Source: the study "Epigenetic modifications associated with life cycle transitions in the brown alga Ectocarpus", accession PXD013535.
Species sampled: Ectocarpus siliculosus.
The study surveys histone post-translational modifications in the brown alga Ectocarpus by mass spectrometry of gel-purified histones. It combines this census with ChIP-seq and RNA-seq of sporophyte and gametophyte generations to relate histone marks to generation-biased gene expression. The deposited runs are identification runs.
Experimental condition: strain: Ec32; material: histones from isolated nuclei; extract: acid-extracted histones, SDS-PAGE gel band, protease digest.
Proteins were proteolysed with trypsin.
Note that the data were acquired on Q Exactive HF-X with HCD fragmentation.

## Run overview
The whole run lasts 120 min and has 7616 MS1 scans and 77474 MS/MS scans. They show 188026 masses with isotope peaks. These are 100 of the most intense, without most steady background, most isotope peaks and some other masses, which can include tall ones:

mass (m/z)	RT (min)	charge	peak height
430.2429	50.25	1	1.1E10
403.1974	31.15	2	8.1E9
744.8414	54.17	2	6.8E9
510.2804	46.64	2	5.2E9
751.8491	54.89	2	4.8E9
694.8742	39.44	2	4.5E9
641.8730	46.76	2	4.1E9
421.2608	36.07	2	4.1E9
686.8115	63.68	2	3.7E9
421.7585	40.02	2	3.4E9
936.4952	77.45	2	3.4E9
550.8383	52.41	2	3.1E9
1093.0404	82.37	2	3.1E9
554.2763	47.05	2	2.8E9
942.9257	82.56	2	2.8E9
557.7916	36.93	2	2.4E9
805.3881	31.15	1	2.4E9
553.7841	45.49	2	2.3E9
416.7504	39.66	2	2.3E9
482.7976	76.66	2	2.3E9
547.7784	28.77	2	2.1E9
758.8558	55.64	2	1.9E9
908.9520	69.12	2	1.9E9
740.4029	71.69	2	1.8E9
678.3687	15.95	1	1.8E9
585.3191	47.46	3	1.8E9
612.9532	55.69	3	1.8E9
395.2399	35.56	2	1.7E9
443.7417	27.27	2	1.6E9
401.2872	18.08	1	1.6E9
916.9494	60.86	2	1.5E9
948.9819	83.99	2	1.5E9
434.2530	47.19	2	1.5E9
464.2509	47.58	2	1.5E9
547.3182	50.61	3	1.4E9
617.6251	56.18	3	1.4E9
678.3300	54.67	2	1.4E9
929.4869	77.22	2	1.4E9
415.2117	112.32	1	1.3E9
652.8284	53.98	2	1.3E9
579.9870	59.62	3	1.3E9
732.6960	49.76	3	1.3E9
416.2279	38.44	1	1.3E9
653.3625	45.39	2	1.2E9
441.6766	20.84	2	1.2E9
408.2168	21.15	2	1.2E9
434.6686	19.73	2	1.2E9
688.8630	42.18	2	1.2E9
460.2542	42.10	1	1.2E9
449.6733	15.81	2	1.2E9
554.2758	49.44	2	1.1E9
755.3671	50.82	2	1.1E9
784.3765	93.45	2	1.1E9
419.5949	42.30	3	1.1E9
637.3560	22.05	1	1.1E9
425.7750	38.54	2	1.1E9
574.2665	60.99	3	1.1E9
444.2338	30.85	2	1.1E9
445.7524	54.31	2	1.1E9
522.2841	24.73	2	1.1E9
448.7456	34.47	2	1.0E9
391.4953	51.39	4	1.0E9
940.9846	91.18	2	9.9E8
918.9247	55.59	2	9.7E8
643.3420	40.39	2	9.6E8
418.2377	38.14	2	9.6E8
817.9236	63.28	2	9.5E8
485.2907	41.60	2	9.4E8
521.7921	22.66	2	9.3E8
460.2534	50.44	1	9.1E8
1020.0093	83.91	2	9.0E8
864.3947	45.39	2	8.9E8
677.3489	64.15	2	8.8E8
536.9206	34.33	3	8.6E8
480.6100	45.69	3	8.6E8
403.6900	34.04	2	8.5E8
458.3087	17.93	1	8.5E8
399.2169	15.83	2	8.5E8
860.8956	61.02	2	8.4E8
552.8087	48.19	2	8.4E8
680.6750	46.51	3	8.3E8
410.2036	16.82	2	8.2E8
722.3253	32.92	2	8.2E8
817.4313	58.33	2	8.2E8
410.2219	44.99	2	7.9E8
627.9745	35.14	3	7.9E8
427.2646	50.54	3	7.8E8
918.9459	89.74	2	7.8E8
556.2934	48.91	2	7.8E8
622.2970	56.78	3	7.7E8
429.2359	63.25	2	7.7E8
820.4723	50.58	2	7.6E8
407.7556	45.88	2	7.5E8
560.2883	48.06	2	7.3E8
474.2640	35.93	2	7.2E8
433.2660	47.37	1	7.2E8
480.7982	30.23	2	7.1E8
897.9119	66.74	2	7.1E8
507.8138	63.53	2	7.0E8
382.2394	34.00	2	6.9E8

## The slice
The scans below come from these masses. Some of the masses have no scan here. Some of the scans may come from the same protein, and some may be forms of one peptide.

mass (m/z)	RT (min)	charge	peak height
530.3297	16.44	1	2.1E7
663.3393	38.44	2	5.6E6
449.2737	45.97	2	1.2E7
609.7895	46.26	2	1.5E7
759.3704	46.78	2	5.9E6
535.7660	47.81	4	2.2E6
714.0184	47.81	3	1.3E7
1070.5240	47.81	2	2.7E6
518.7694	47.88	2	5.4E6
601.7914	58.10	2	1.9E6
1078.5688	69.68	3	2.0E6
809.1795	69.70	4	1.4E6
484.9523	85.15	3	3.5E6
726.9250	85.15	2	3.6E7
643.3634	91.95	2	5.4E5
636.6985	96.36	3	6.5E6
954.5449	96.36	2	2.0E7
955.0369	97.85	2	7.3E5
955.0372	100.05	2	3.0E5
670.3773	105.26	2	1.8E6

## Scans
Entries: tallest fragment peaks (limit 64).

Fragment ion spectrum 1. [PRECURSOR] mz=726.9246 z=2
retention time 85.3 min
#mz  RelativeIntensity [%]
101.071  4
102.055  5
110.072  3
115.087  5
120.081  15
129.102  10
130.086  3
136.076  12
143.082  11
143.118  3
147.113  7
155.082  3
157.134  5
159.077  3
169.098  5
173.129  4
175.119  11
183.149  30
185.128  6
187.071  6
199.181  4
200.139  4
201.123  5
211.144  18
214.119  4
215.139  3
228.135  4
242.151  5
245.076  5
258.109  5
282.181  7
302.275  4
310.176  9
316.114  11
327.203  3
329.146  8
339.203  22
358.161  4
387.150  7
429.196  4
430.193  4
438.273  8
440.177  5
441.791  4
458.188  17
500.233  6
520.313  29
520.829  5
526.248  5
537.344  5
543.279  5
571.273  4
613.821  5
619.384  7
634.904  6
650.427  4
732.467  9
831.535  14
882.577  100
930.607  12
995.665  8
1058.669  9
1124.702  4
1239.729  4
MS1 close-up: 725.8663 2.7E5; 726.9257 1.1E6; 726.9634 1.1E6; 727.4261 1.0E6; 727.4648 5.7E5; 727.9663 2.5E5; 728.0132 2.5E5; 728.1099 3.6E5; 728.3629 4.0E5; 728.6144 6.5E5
Best match: AAADEIPLTLAVLR
Certainty: 0.90
Source protein: START domain-containing protein (Esi_0006_0149, D8LQJ8)
Peak annotations: 882.58 y8 | 458.19 b5 | 316.11 int(ADE) | 143.08 b2 | 175.12 y1 | 329.15 b4 | 995.67 y9 | 387.15 int(AADE) | 543.28 a6 | 258.11 int(AAD) | 440.18 b5-H2O | 115.09 a2 | 102.06 imm(E) | 214.12 b3 | 1239.73 y11 | 571.27 b6 | 1124.70 y10 | 429.20 int(ADEI) | 358.16 int(DEI) | 430.19 a5 | 441.79 y8^2

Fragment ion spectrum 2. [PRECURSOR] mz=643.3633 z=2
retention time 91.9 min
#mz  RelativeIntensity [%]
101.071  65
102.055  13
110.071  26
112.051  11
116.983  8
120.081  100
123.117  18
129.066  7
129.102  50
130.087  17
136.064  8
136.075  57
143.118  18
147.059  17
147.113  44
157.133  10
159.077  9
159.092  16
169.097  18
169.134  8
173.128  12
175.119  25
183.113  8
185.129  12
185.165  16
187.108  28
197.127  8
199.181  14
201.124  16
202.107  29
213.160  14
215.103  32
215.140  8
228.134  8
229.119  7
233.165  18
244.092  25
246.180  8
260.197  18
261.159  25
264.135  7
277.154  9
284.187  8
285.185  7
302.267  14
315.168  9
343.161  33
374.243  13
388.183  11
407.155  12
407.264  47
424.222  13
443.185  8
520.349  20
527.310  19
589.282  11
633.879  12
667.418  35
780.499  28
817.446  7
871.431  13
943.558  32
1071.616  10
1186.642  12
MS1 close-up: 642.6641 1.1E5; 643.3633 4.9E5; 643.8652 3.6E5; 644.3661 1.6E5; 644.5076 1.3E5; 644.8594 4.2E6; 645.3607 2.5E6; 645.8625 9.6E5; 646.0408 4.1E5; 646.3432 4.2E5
Best match: VDQYLFIFLK
Certainty: 0.99
Source protein: Autophagy-related protein3 (Esi_0162_0040, D7FLZ2)
Peak annotations: 120.08 imm(F) | 101.07 imm(Q) | 136.08 imm(Y) | 129.10 y1-H2O | 407.26 y3 | 147.11 y1 | 667.42 y5 | 343.16 b3 | 943.56 y7 | 215.10 b2 | 187.11 a2 | 780.50 y6 | 244.09 int(DQ) | 261.16 int(LF) | 520.35 y4 | 233.17 int(LF-CO) | 260.20 y2 | 130.09 y1-NH3 | 374.24 int(LFI) | 424.22 int(YLF) | 1186.64 y9 | 407.16 int(DQY) | 1071.62 y8 | 277.15 int(YL) | 315.17 a3

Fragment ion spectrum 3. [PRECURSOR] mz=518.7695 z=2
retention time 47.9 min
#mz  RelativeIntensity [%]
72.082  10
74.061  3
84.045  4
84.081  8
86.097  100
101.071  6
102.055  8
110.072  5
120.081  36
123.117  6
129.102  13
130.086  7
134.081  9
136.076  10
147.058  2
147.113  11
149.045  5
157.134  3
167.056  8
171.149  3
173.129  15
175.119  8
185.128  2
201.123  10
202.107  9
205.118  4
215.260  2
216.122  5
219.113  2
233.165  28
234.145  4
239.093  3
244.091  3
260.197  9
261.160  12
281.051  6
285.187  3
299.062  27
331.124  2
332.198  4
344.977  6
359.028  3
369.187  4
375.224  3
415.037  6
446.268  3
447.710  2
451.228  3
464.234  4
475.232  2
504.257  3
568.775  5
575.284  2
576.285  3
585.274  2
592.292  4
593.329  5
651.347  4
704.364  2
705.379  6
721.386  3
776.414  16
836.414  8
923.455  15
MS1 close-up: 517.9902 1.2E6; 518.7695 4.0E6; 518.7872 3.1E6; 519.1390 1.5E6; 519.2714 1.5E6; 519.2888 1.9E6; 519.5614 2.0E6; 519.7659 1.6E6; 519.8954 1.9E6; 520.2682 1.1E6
Best match: ISDQFADLK
Certainty: 0.99
Source protein: Uncharacterized protein (Esi_0107_0043, D7FHD2)
Peak annotations: 86.10 imm(L/I) | 120.08 imm(F) | 923.46 y8 | 173.13 a2 | 129.10 y1-H2O | 147.11 y1 | 201.12 b2 | 260.20 y2 | 836.41 y7 | 84.08 imm(K-NH3) | 130.09 y1-NH3 | 101.07 imm(Q) | 593.33 y5 | 84.05 imm(Q-NH3) | 375.22 y3 | 244.09 int(DQ) | 721.39 y6 | 704.36 y6-NH3 | 331.12 int(SDQ) | 219.11 int(FA)

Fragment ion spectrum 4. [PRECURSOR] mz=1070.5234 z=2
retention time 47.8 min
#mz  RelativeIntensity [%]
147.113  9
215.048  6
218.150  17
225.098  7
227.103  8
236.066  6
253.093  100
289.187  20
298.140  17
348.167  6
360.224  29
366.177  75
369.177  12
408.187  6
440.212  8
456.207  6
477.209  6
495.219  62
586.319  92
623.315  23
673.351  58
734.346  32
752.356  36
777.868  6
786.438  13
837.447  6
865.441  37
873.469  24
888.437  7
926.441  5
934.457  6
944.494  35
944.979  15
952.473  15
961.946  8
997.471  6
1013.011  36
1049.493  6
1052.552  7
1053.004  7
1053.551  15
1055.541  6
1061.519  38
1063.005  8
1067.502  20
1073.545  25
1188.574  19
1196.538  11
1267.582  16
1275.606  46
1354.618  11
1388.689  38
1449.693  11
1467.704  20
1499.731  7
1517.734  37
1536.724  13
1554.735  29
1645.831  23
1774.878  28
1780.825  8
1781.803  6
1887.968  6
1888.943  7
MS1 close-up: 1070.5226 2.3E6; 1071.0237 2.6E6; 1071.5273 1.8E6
Best match: DHIEKELSDEASLSPEAAAK
Certainty: 0.99
Source protein: START domain-containing protein (Esi_0006_0149, D8LQJ8)
Peak annotations: 253.09 b2 | 586.32 y6 | 366.18 b3 | 495.22 b4 | 673.35 y7 | 1275.61 y13 | 1388.69 y14 | 1061.52 precursor-H2O^2 | 1517.73 y15 | 865.44 b7 | 752.36 b6 | 1013.01 y19^2 | 734.35 b13^2 | 1554.74 b14 | 360.22 y4 | 1774.88 y17 | 1073.55 y11 | 873.47 y9 | 1645.83 y16 | 623.32 b5 | 289.19 y3 | 1467.70 b13 | 1067.50 b9 | 1188.57 y12 | 298.14 int(PEA) | 218.15 y2 | 1267.58 b11 | 952.47 b8 | 1536.72 b14-H2O | 786.44 y8 | 369.18 int(PEAA) | 1354.62 b12 | 1196.54 b10 | 1449.69 b13-H2O | 147.11 y1 | 440.21 int(PEAAA) | 961.95 b18^2 | 1780.83 b16 | 227.10 int(PE) | 225.10 a2 | 1499.73 y15-H2O | 997.47 b19^2 | 1049.49 b9-H2O | 1887.97 y18 | 777.87 b14^2 | 477.21 b4-H2O | 1055.54 y11-H2O | 348.17 b3-H2O | 837.45 a7 | 934.46 b8-H2O | 926.44 b17^2

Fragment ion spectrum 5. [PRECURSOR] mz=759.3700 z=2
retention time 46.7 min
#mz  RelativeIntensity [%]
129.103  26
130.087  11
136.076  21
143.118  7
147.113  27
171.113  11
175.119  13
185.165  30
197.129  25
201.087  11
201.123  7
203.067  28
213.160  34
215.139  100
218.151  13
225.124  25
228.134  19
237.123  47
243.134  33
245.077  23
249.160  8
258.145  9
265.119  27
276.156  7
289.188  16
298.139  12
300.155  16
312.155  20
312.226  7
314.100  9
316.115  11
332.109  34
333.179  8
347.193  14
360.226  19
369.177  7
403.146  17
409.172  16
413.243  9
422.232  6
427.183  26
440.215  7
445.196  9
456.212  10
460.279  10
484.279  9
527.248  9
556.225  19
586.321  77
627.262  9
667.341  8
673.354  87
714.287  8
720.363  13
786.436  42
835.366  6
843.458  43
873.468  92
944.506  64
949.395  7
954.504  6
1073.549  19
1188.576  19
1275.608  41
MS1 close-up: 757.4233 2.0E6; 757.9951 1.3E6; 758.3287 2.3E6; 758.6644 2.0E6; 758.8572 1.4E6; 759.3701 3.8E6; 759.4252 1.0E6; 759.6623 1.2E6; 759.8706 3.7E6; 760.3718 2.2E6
Relative to scan 4, this peptide measures about 622.31 Da lighter. Recurring here: that scan's y4, y6, y7, y8, y9, y11, y12 and y13. Shifted by that mass: scan 4's b7 to 243.13 (b2 here), b9 to 445.20 (b4 here).
Best match: ELSDEASLSPEAAAK
Certainty: 0.99
Source protein: START domain-containing protein (Esi_0006_0149, D8LQJ8)
Peak annotations: 215.14 a2 | 873.47 y9 | 673.35 y7 | 586.32 y6 | 944.51 y10 | 786.44 y8 | 1275.61 y13 | 332.11 int(SDE) | 243.13 b2 | 203.07 int(SD) | 147.11 y1 | 129.10 y1-H2O | 427.18 b4-H2O | 225.12 b2-H2O | 245.08 int(DE) | 312.16 b3-H2O | 1188.58 y12 | 360.23 y4 | 556.23 b5-H2O | 1073.55 y11 | 403.15 int(SDEA) | 289.19 y3 | 218.15 y2 | 298.14 int(PEA) | 316.12 int(DEA) | 130.09 y1-NH3 | 201.09 int(EA) | 314.10 int(SDE-H2O) | 445.20 b4 | 627.26 b6-H2O | 369.18 int(PEAA) | 201.12 y2-NH3 | 440.22 int(PEAAA)

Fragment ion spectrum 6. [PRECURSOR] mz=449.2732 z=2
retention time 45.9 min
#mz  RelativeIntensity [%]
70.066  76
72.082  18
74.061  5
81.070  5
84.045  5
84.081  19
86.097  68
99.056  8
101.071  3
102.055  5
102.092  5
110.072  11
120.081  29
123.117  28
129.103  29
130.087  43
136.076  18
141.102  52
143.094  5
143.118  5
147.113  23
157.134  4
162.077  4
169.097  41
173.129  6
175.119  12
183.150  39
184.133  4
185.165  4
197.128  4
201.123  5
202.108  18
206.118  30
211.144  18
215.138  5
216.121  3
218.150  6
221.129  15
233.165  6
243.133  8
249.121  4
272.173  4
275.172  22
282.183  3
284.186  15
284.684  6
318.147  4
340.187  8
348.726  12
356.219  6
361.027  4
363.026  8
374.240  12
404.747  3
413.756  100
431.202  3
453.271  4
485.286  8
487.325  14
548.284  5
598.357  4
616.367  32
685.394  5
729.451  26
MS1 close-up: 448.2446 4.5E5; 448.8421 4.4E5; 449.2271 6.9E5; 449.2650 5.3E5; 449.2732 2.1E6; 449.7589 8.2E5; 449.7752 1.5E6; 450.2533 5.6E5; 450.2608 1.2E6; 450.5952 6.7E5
Best match: APLELVGAK
Certainty: 0.99
Source protein: START domain-containing protein (Esi_0006_0149, D8LQJ8)
Peak annotations: 413.76 y8^2 | 70.07 imm(P) | 86.10 imm(L/I) | 141.10 a2 | 130.09 y1-NH3 | 169.10 b2 | 183.15 int(PL-CO) | 616.37 y6 | 129.10 y1-H2O | 729.45 y7 | 147.11 y1 | 275.17 y3 | 84.08 imm(K-NH3) | 72.08 imm(V) | 211.14 int(PL) | 487.33 y5 | 374.24 y4 | 340.19 int(PLE) | 243.13 int(LE) | 218.15 y2 | 356.22 int(LEL) | 102.06 imm(E) | 215.14 int(LE-CO) | 84.05 imm(E-H2O) | 201.12 y2-NH3 | 598.36 y6-H2O | 453.27 int(PLEL) | 282.18 b3 | 404.75 y8-H2O^2

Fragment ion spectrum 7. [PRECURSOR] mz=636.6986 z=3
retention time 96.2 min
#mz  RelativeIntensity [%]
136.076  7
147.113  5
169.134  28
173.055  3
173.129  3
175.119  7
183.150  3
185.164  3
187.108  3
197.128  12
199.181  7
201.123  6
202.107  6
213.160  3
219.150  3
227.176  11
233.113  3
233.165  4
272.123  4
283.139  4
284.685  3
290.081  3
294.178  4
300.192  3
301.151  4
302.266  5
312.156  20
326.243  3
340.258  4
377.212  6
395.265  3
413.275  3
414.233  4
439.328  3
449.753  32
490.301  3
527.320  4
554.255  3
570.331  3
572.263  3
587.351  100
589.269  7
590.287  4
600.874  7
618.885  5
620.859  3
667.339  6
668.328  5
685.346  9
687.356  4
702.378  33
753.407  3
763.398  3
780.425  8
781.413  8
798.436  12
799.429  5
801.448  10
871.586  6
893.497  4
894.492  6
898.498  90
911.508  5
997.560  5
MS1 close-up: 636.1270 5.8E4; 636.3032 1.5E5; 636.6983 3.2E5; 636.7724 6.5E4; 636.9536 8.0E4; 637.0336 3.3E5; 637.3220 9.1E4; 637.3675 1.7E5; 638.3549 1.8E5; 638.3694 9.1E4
Best match: GDVNSVLLLVPVDPITTR
Certainty: 0.99
Source protein: START domain-containing protein (Esi_0006_0149, D8LQJ8)
Peak annotations: 587.35 y5 | 898.50 y8 | 702.38 y6 | 449.75 y8^2 | 169.13 int(VP-CO) | 312.16 int(PVD) | 197.13 int(VP) | 798.44 b8 | 227.18 int(LL) | 801.45 y7 | 685.35 b7 | 781.41 b8-NH3 | 780.43 b8-H2O | 199.18 int(LL-CO) | 175.12 y1 | 377.21 y3 | 667.34 b7-H2O | 894.49 b9-NH3 | 997.56 y9 | 911.51 b9 | 668.33 b7-NH3 | 414.23 int(NSVL) | 340.26 int(LLL) | 294.18 y5^2 | 301.15 int(VNS) | 283.14 int(VNS-H2O) | 893.50 b9-H2O | 272.12 b3 | 185.16 int(VL-CO) | 173.06 b2 | 490.30 y4 | 187.11 int(SV) | 572.26 b6 | 213.16 int(VL) | 326.24 int(VLL) | 570.33 y5-NH3 | 554.26 b6-H2O | 413.28 int(SVLL) | 439.33 int(VLLL) | 300.19 int(SVL)

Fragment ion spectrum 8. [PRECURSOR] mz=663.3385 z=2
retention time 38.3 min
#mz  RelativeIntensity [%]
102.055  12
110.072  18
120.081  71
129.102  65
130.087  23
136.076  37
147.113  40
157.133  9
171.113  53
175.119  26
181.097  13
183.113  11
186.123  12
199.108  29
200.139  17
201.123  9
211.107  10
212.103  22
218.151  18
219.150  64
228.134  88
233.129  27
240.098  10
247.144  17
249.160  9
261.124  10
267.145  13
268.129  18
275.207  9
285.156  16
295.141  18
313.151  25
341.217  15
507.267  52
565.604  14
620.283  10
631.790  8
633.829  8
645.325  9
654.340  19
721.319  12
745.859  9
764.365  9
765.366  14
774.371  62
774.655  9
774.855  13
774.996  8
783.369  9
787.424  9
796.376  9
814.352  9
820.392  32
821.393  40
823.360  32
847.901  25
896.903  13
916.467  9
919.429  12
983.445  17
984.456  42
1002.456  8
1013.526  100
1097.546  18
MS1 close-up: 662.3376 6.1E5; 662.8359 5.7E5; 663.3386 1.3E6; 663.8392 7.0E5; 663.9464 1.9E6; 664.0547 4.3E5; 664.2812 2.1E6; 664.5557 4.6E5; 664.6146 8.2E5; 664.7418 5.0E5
Best match: GGPTPEDVQQVAK
Certainty: 0.99
Source protein: Uncharacterized protein (Esi_0059_0110, D8LQ95)
Peak annotations: 1013.53 y9 | 129.10 y1-H2O | 507.27 y9^2 | 147.11 y1 | 313.15 b4 | 130.09 y1-NH3 | 212.10 b3 | 654.34 precursor-H2O^2 | 295.14 b4-H2O | 218.15 y2 | 1097.55 y10-NH3 | 200.14 y2-H2O | 285.16 a4 | 102.06 imm(E) | 787.42 y7 | 916.47 y8 | 201.12 y2-NH3

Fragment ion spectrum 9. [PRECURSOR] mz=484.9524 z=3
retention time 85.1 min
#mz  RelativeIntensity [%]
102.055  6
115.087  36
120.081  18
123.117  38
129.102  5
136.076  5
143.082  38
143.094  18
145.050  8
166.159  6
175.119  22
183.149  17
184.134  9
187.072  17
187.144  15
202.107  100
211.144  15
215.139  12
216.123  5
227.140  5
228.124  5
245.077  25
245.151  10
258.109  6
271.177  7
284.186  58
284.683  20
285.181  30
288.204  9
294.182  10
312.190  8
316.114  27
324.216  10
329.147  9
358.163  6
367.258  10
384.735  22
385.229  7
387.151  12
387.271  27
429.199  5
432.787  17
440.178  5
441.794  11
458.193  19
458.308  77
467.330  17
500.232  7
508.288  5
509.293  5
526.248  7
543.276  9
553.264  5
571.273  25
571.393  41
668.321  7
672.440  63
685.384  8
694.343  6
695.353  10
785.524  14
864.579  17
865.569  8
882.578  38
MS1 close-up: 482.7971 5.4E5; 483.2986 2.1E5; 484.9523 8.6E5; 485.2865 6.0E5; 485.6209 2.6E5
The same neutral mass as scan 1, at another charge and at about the same time. Recurring here: scan 1's b2, b4, b5, b6, y1, y8 and y8^2.
Best match: AAADEIPLTLAVLR
Certainty: 0.99
Source protein: START domain-containing protein (Esi_0006_0149, D8LQJ8)
Peak annotations: 458.31 y4 | 672.44 y6 | 571.39 y5 | 882.58 y8 | 143.08 b2 | 115.09 a2 | 387.27 y3 | 316.11 int(ADE) | 245.08 int(DE) | 571.27 b6 | 175.12 y1 | 458.19 b5 | 183.15 int(IP-CO) | 187.07 int(AD) | 432.79 y8-H2O^2 | 187.14 int(LT-CO) | 211.14 int(IP) | 785.52 y7 | 215.14 int(LT) | 387.15 int(AADE) | 441.79 y8^2 | 294.18 int(PLT-H2O) | 543.28 a6 | 288.20 y2 | 329.15 b4 | 312.19 int(PLT) | 668.32 b7 | 271.18 y2-NH3 | 358.16 int(DEI) | 258.11 int(AAD) | 102.06 imm(E) | 429.20 int(ADEI) | 440.18 b5-H2O | 553.26 b6-H2O

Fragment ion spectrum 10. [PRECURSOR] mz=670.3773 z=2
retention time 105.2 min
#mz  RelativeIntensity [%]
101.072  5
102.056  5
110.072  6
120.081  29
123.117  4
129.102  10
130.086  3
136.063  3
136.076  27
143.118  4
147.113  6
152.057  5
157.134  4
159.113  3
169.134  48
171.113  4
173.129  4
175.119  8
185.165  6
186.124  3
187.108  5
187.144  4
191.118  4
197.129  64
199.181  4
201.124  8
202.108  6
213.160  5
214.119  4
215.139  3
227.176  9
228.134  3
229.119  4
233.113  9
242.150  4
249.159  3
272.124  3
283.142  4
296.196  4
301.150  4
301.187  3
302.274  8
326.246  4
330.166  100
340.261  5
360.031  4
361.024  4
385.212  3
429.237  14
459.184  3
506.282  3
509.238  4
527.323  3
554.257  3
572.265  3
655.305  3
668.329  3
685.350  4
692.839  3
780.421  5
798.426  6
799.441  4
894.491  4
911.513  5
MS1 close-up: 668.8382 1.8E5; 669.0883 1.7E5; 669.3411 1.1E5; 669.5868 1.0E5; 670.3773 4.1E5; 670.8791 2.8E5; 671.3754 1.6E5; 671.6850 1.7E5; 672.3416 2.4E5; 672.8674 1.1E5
Against scan 7, this peptide measures about 568.33 Da lighter. Shared peaks include that scan's b3, b6, b7, b8 and b9. Shifted by that mass: scan 7's y7 to 233.11 (y2 here), y8 to 330.17 (y3 here), y9 to 429.24 (y4 here).
Best match: GDVNSVLLLVPVD
Certainty: 0.99
Source protein: START domain-containing protein (Esi_0006_0149, D8LQJ8)
Peak annotations: 330.17 y3 | 429.24 y4 | 233.11 y2 | 798.43 b8 | 911.51 b9 | 340.26 int(LLL) | 780.42 b8-H2O | 326.25 int(VLL) | 894.49 b9-NH3 | 283.14 int(VNS-H2O) | 301.15 int(VNS) | 685.35 b7 | 296.20 int(VPV) | 272.12 b3 | 554.26 b6-H2O | 572.27 b6 | 668.33 b7-NH3

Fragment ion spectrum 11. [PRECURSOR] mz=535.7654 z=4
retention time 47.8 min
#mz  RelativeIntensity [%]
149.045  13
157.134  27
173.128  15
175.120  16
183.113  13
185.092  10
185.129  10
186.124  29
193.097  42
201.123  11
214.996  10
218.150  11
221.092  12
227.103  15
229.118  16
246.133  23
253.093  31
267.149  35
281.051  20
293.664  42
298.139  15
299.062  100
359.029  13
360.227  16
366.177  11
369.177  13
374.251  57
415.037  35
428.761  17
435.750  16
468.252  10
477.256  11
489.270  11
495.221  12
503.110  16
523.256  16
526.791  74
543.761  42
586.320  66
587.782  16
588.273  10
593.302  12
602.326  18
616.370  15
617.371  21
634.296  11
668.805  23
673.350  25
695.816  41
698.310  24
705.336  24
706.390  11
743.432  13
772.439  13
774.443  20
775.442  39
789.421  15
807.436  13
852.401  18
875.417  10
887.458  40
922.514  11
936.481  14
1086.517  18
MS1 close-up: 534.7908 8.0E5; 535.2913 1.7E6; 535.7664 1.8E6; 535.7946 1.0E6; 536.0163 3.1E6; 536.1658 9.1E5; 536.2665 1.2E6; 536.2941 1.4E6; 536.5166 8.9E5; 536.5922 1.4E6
The same neutral mass as scan 4, in a different charge state and at about the same time. Shared peaks include scan 4's b2, b3, b4, y2, y4, y6 and y7.
Best match: DHIEKELSDEASLSPEAAAK
Certainty: 0.90
Source protein: START domain-containing protein (Esi_0006_0149, D8LQJ8)
Peak annotations: 586.32 y6 | 293.66 y6^2 | 253.09 b2 | 673.35 y7 | 668.81 b12-H2O^2 | 360.23 y4 | 495.22 b4 | 201.12 y2-NH3 | 634.30 b11^2 | 489.27 y5 | 218.15 y2 | 366.18 b3

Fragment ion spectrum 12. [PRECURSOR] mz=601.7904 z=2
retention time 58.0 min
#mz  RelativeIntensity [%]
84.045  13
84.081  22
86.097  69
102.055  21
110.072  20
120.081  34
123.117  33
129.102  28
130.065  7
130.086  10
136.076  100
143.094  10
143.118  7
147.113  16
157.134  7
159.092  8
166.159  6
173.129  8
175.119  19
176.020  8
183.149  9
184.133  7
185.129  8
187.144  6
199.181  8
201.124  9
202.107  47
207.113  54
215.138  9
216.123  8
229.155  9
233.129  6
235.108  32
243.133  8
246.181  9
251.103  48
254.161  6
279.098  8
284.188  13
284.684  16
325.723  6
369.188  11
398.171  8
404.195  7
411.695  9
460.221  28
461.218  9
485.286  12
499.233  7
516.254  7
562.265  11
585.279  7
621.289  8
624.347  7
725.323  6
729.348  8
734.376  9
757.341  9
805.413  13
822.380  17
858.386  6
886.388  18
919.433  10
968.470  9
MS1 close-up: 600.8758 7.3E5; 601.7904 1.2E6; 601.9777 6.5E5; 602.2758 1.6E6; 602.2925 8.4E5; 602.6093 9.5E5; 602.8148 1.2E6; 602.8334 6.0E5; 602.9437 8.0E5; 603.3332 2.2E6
Best match: AYYAIEMDVK
Certainty: 0.99
Source protein: START domain-containing protein (Esi_0006_0149, D8LQJ8)
Peak annotations: 136.08 imm(Y) | 86.10 imm(L/I) | 207.11 a2 | 235.11 b2 | 129.10 y1-H2O | 84.08 imm(K-NH3) | 102.06 imm(E) | 147.11 y1 | 805.41 y7 | 84.05 imm(E-H2O) | 130.09 y1-NH3 | 246.18 y2 | 734.38 y6 | 968.47 y8 | 229.16 y2-NH3 | 621.29 y5 | 398.17 b3

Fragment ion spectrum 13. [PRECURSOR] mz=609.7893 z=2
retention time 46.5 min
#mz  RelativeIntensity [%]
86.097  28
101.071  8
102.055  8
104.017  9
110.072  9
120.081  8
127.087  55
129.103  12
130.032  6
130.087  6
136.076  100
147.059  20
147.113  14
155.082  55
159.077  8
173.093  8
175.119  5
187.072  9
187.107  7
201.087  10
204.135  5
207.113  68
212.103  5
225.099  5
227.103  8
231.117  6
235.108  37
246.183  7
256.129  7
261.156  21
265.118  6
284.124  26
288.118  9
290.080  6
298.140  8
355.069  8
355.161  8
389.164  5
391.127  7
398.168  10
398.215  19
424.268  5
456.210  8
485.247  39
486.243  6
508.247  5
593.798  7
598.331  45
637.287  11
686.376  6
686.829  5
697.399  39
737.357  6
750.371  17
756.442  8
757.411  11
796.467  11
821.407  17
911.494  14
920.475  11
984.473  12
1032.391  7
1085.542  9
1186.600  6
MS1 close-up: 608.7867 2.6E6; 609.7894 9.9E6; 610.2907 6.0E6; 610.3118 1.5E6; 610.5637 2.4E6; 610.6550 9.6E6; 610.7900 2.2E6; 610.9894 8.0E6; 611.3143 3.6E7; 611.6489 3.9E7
Compared with scan 12, this peptide measures about 16.00 Da heavier. The peaks in common include scan 12's b2, b3, y1 and y2. Moved by the same mass: that scan's y5 to 637.29, y6 to 750.37, y7 to 821.41, y8 to 984.47.
Best match: AYYAIEM(+15.99)DVK
Certainty: 0.99
Source protein: START domain-containing protein (Esi_0006_0149, D8LQJ8)
Peak annotations: 136.08 imm(Y) | 207.11 a2 | 235.11 b2 | 86.10 imm(L/I) | 821.41 y7 | 750.37 y6 | 147.11 y1 | 129.10 y1-H2O | 984.47 y8 | 920.48 y8-CH4SO | 637.29 y5 | 757.41 y7-CH4SO | 398.17 b3 | 102.06 imm(E) | 246.18 y2 | 130.09 y1-NH3 | 686.38 y6-CH4SO | 508.25 y4

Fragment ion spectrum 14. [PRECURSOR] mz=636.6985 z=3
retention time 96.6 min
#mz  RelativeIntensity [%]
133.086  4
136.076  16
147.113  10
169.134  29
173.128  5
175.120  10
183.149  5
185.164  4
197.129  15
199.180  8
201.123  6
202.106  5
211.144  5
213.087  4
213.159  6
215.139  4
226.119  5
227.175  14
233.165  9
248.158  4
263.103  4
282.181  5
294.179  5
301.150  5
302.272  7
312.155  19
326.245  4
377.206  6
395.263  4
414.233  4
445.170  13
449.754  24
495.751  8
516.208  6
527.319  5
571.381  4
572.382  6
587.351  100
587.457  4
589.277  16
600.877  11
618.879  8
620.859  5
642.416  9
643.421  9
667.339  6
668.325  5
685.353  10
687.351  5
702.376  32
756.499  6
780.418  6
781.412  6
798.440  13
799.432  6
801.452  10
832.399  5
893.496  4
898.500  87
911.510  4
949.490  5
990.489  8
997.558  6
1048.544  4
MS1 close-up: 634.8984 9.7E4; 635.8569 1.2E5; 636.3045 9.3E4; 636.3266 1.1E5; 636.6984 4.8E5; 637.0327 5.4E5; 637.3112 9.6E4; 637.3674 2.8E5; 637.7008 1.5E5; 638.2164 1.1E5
Same precursor as scan 7 and at about the same time. The peaks in common include scan 7's y1, y5, y5^2, y6, y7, y8, y8^2 and y9.
Best match: GDVNSVLLLVPVDPITTR
Certainty: 0.90
Source protein: START domain-containing protein (Esi_0006_0149, D8LQJ8)
Peak annotations: 587.35 y5 | 898.50 y8 | 702.38 y6 | 169.13 int(VP-CO) | 449.75 y8^2 | 312.16 int(PVD) | 197.13 int(VP) | 227.18 int(LL) | 798.44 b8 | 685.35 b7 | 801.45 y7 | 175.12 y1 | 199.18 int(LL-CO) | 780.42 b8-H2O | 781.41 b8-NH3 | 667.34 b7-H2O | 997.56 y9 | 213.16 int(VL) | 301.15 int(VNS) | 183.15 int(PI-CO) | 211.14 int(PI) | 294.18 y5^2 | 668.33 b7-NH3 | 893.50 b9-H2O | 911.51 b9 | 213.09 int(DP) | 185.16 int(VL-CO) | 414.23 int(NSVL) | 326.25 int(VLL) | 215.14 int(IT)

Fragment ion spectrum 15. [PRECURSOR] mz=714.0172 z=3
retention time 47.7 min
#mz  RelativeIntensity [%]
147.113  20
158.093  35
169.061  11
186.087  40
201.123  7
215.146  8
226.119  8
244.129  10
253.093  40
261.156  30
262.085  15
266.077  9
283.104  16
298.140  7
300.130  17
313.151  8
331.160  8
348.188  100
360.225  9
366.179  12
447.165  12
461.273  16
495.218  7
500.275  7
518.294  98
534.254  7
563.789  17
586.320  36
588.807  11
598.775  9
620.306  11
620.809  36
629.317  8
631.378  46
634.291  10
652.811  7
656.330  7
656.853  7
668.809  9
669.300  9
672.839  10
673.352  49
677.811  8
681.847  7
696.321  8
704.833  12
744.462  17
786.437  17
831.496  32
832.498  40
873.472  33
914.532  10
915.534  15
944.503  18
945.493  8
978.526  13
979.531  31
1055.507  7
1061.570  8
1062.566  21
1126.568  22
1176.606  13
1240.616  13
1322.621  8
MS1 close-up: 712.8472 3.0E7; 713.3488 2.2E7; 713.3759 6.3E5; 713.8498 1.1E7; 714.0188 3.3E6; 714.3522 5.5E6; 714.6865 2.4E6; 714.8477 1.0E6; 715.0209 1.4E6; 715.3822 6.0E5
The same neutral mass as scan 4, in a different charge state and at about the same time. Shared peaks include scan 4's b3, b4, y1, y4, y6, y7, y8 and y9.
Best match: DHIEKELSDEASLSPEAAAK
Certainty: 0.99
Source protein: START domain-containing protein (Esi_0006_0149, D8LQJ8)
Peak annotations: 673.35 y7 | 253.09 b2 | 586.32 y6 | 873.47 y9 | 147.11 y1 | 944.50 y10 | 786.44 y8 | 366.18 b3 | 634.29 b11^2 | 668.81 b12-H2O^2 | 669.30 b12-NH3^2 | 360.23 y4 | 598.78 b10^2 | 677.81 b12^2 | 495.22 b4 | 656.33 y7-NH3 | 534.25 b9^2 | 298.14 int(PEA) | 500.28 int(IEKE) | 201.12 y2-NH3

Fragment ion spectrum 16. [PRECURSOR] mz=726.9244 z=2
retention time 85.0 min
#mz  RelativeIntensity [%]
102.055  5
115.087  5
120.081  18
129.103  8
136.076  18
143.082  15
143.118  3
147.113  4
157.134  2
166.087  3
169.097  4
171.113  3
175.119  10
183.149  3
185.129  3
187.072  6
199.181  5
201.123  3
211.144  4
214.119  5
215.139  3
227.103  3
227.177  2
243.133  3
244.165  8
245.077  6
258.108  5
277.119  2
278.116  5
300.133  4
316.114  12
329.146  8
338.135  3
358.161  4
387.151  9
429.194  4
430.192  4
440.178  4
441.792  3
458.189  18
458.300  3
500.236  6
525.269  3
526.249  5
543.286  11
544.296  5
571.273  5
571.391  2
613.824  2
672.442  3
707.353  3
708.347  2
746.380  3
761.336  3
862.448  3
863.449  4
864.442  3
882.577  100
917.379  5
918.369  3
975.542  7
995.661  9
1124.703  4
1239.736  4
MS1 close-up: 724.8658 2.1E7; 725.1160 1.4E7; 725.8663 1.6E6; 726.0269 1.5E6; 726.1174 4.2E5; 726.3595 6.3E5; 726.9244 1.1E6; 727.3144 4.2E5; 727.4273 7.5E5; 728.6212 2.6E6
Same precursor as scan 1 and at about the same time. The peaks in common include scan 1's b5, b6, y1, y8, y8^2, y9, y10 and y11.
Best match: AAADEIPLTLAVLR
Certainty: 0.99
Source protein: START domain-containing protein (Esi_0006_0149, D8LQJ8)
Peak annotations: 882.58 y8 | 458.19 b5 | 143.08 b2 | 316.11 int(ADE) | 175.12 y1 | 387.15 int(AADE) | 995.66 y9 | 329.15 b4 | 245.08 int(DE) | 187.07 int(AD) | 258.11 int(AAD) | 214.12 b3 | 115.09 a2 | 571.27 b6 | 102.06 imm(E) | 440.18 b5-H2O | 211.14 int(IP) | 430.19 a5 | 358.16 int(DEI) | 1124.70 y10 | 1239.74 y11 | 441.79 y8^2 | 143.12 int(AV-CO) | 243.13 int(EI) | 171.11 int(AV) | 183.15 int(IP-CO) | 185.13 int(LA) | 672.44 y6 | 215.14 int(LT) | 864.44 b9-H2O | 157.13 int(LA-CO) | 571.39 y5

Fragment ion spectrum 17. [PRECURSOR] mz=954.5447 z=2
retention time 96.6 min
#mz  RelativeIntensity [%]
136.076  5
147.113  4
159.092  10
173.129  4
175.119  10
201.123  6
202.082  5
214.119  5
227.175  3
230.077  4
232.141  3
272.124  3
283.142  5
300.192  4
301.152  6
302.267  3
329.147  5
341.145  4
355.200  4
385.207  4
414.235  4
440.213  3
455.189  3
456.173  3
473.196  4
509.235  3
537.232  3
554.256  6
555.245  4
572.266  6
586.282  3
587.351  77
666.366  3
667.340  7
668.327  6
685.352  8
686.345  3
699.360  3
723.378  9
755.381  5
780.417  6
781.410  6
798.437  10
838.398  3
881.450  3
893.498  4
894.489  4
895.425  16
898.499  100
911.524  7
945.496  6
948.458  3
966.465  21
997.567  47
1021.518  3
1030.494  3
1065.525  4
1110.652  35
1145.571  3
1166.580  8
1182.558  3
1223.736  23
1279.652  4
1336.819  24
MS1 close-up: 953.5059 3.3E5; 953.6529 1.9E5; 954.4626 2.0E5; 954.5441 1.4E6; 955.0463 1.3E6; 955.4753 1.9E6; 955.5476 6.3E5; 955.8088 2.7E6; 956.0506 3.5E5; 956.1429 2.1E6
The same neutral mass as scan 7, in a different charge state and at about the same time. Recurring here: scan 7's b6, b7, b8, b9, y1, y5, y8 and y9.
Best match: GDVNSVLLLVPVDPITTR
Certainty: 0.99
Source protein: START domain-containing protein (Esi_0006_0149, D8LQJ8)
Peak annotations: 898.50 y8 | 587.35 y5 | 997.57 y9 | 1110.65 y10 | 1336.82 y12 | 1223.74 y11 | 798.44 b8 | 175.12 y1 | 685.35 b7 | 911.52 b9 | 667.34 b7-H2O | 668.33 b7-NH3 | 572.27 b6 | 554.26 b6-H2O | 780.42 b8-H2O | 301.15 int(VNS) | 781.41 b8-NH3 | 214.12 int(VN) | 329.15 int(DVN) | 202.08 int(NS) | 283.14 int(VNS-H2O) | 473.20 b5 | 414.24 int(NSVL) | 555.25 b6-NH3 | 300.19 int(SVL) | 894.49 b9-NH3 | 272.12 b3 | 227.18 int(LL) | 456.17 b5-NH3 | 455.19 b5-H2O
Likely co-fragmented peptide: VDWPSAVVEGGSSGSGLLTVAGDGSYQLR (3+, m/z 955.47): 723.38 y6 | 895.43 y8 | 966.47 y9 | 1065.53 y10 | 1166.58 y11

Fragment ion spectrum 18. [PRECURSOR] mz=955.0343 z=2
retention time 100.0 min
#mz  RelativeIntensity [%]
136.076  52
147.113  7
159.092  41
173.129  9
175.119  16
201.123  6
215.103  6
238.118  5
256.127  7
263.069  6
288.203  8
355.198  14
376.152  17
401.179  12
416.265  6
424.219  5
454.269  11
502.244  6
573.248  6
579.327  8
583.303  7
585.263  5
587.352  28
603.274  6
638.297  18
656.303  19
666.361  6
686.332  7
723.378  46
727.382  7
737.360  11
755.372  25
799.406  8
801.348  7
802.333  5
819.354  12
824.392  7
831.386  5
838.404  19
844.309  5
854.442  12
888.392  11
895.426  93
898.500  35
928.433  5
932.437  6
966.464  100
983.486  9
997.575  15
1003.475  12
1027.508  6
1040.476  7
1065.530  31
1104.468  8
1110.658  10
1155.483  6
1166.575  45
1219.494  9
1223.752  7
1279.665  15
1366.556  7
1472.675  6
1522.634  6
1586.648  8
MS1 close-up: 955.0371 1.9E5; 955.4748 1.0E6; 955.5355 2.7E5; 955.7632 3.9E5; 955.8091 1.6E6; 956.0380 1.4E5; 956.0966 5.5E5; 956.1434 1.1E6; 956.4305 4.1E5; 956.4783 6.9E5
Relative to scan 17, the neutral mass is about 0.98 Da heavier. Shared peaks include scan 17's y1, y5, y8, y9, y10 and y11. Moved by the same mass: that scan's b6 to 573.25, b7 to 686.33, b8 to 799.41.
Best match: GDVN(+0.98)SVLLLVPVDPITTR
Certainty: 0.60
Close rivals: other, 0.40
Source protein: START domain-containing protein (Esi_0006_0149, D8LQJ8), if the peptide is right
Peak annotations: 898.50 y8 | 587.35 y5 | 175.12 y1 | 997.58 y9 | 1110.66 y10 | 799.41 b8 | 686.33 b7 | 1223.75 y11 | 573.25 b6

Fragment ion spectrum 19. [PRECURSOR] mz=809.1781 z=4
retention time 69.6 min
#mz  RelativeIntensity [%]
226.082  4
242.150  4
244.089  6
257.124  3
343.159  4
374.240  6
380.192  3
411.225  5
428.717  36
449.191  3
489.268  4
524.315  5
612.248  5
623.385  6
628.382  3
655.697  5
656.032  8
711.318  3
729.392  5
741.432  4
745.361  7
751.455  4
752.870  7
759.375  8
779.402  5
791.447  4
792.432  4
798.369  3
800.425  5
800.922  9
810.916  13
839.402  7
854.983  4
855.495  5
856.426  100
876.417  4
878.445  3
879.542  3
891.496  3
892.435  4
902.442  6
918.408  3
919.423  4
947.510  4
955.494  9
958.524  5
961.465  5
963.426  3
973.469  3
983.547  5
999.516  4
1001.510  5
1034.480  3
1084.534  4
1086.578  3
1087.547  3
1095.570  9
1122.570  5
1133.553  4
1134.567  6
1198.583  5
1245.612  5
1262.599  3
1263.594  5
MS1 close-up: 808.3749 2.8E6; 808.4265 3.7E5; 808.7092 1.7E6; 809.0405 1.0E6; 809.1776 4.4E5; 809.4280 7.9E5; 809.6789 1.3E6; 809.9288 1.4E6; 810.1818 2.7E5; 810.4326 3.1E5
Best match: APLELVGAKPGSTLFVQANAANEVPPNNASTR
Certainty: 0.90
Source protein: START domain-containing protein (Esi_0006_0149, D8LQJ8)
Peak annotations: 856.43 y8 | 428.72 y8^2 | 955.49 y9 | 759.38 y7 | 839.40 y8-NH3 | 623.39 b6 | 524.32 b5 | 1198.58 y11 | 411.23 b4 | 741.43 b15^2 | 343.16 int(NEV) | 854.98 b17^2 | 947.51 b19^2 | 1084.53 y10 | 380.19 y7^2 | 257.12 int(ANA) | 879.54 b9

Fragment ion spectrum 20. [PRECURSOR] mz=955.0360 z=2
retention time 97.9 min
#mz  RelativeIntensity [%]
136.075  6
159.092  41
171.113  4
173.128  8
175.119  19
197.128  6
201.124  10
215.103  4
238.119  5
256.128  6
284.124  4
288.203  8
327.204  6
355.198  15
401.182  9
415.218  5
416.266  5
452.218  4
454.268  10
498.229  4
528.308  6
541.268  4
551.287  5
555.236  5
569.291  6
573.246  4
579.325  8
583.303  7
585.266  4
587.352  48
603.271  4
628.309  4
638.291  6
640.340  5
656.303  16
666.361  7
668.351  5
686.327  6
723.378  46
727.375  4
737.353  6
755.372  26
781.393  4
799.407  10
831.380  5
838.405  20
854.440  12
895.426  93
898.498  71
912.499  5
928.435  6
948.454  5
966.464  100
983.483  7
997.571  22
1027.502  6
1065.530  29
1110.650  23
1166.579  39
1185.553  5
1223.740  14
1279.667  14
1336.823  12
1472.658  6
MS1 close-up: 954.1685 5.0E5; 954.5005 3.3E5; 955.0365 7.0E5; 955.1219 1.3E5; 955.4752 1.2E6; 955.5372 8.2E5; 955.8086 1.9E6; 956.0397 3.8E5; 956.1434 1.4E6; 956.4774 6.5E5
Relative to scan 17, this peptide measures about 0.98 Da heavier. The peaks in common include that scan's y1, y5, y8, y9, y10, y11 and y12. Shifted by that mass: scan 17's b6 to 573.25, b7 to 686.33, b8 to 799.41, b9 to 912.50.
Best match: GDVN(+0.98)SVLLLVPVDPITTR
Certainty: 0.85
Close rivals: other, 0.15
Source protein: START domain-containing protein (Esi_0006_0149, D8LQJ8)
Peak annotations: 898.50 y8 | 587.35 y5 | 1110.65 y10 | 997.57 y9 | 175.12 y1 | 1223.74 y11 | 1336.82 y12 | 799.41 b8 | 686.33 b7 | 555.24 b6-H2O | 912.50 b9 | 415.22 int(N(+0.98)SVL) | 573.25 b6

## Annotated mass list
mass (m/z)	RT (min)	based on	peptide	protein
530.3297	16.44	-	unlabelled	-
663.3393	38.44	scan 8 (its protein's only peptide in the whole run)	GGPTPEDVQQVAK	Uncharacterized protein (D8LQ95) (rests on one peptide)
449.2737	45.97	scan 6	APLELVGAK	START domain-containing protein (D8LQJ8)
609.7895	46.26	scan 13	AYYAIEM(+15.99)DVK	START domain-containing protein (D8LQJ8)
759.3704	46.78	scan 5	ELSDEASLSPEAAAK	START domain-containing protein (D8LQJ8)
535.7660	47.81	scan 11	DHIEKELSDEASLSPEAAAK	START domain-containing protein (D8LQJ8)
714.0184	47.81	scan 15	DHIEKELSDEASLSPEAAAK	START domain-containing protein (D8LQJ8)
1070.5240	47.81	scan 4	DHIEKELSDEASLSPEAAAK	START domain-containing protein (D8LQJ8)
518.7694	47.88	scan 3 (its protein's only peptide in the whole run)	ISDQFADLK	Uncharacterized protein (D7FHD2) (rests on one peptide)
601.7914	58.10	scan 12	AYYAIEMDVK	START domain-containing protein (D8LQJ8)
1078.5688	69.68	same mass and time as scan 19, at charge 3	APLELVGAKPGSTLFVQANAANEVPPNNASTR	START domain-containing protein (D8LQJ8)
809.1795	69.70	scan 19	APLELVGAKPGSTLFVQANAANEVPPNNASTR	START domain-containing protein (D8LQJ8)
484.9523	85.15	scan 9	AAADEIPLTLAVLR	START domain-containing protein (D8LQJ8)
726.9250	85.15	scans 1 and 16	AAADEIPLTLAVLR	START domain-containing protein (D8LQJ8)
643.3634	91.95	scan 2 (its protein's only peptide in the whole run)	VDQYLFIFLK	Autophagy-related protein3 (D7FLZ2) (rests on one peptide)
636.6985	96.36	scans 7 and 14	GDVNSVLLLVPVDPITTR	START domain-containing protein (D8LQJ8)
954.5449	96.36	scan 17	GDVNSVLLLVPVDPITTR	START domain-containing protein (D8LQJ8)
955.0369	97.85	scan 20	GDVN(+0.98)SVLLLVPVDPITTR	START domain-containing protein (D8LQJ8)
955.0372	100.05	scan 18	GDVN(+0.98)SVLLLVPVDPITTR (uncertain)	START domain-containing protein (D8LQJ8), if the peptide is right
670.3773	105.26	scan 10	GDVNSVLLLVPVD	START domain-containing protein (D8LQJ8)

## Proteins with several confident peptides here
- Scans 1, 4, 5, 6, 7, 9, 10, 11, 12, 13, 14, 15, 16, 17, 19 and 20: 8 peptides of START domain-containing protein (Esi_0006_0149, D8LQJ8). These scans cover residues 149-208 and 218-251 of its 253 residues. Scan 18 may belong here too.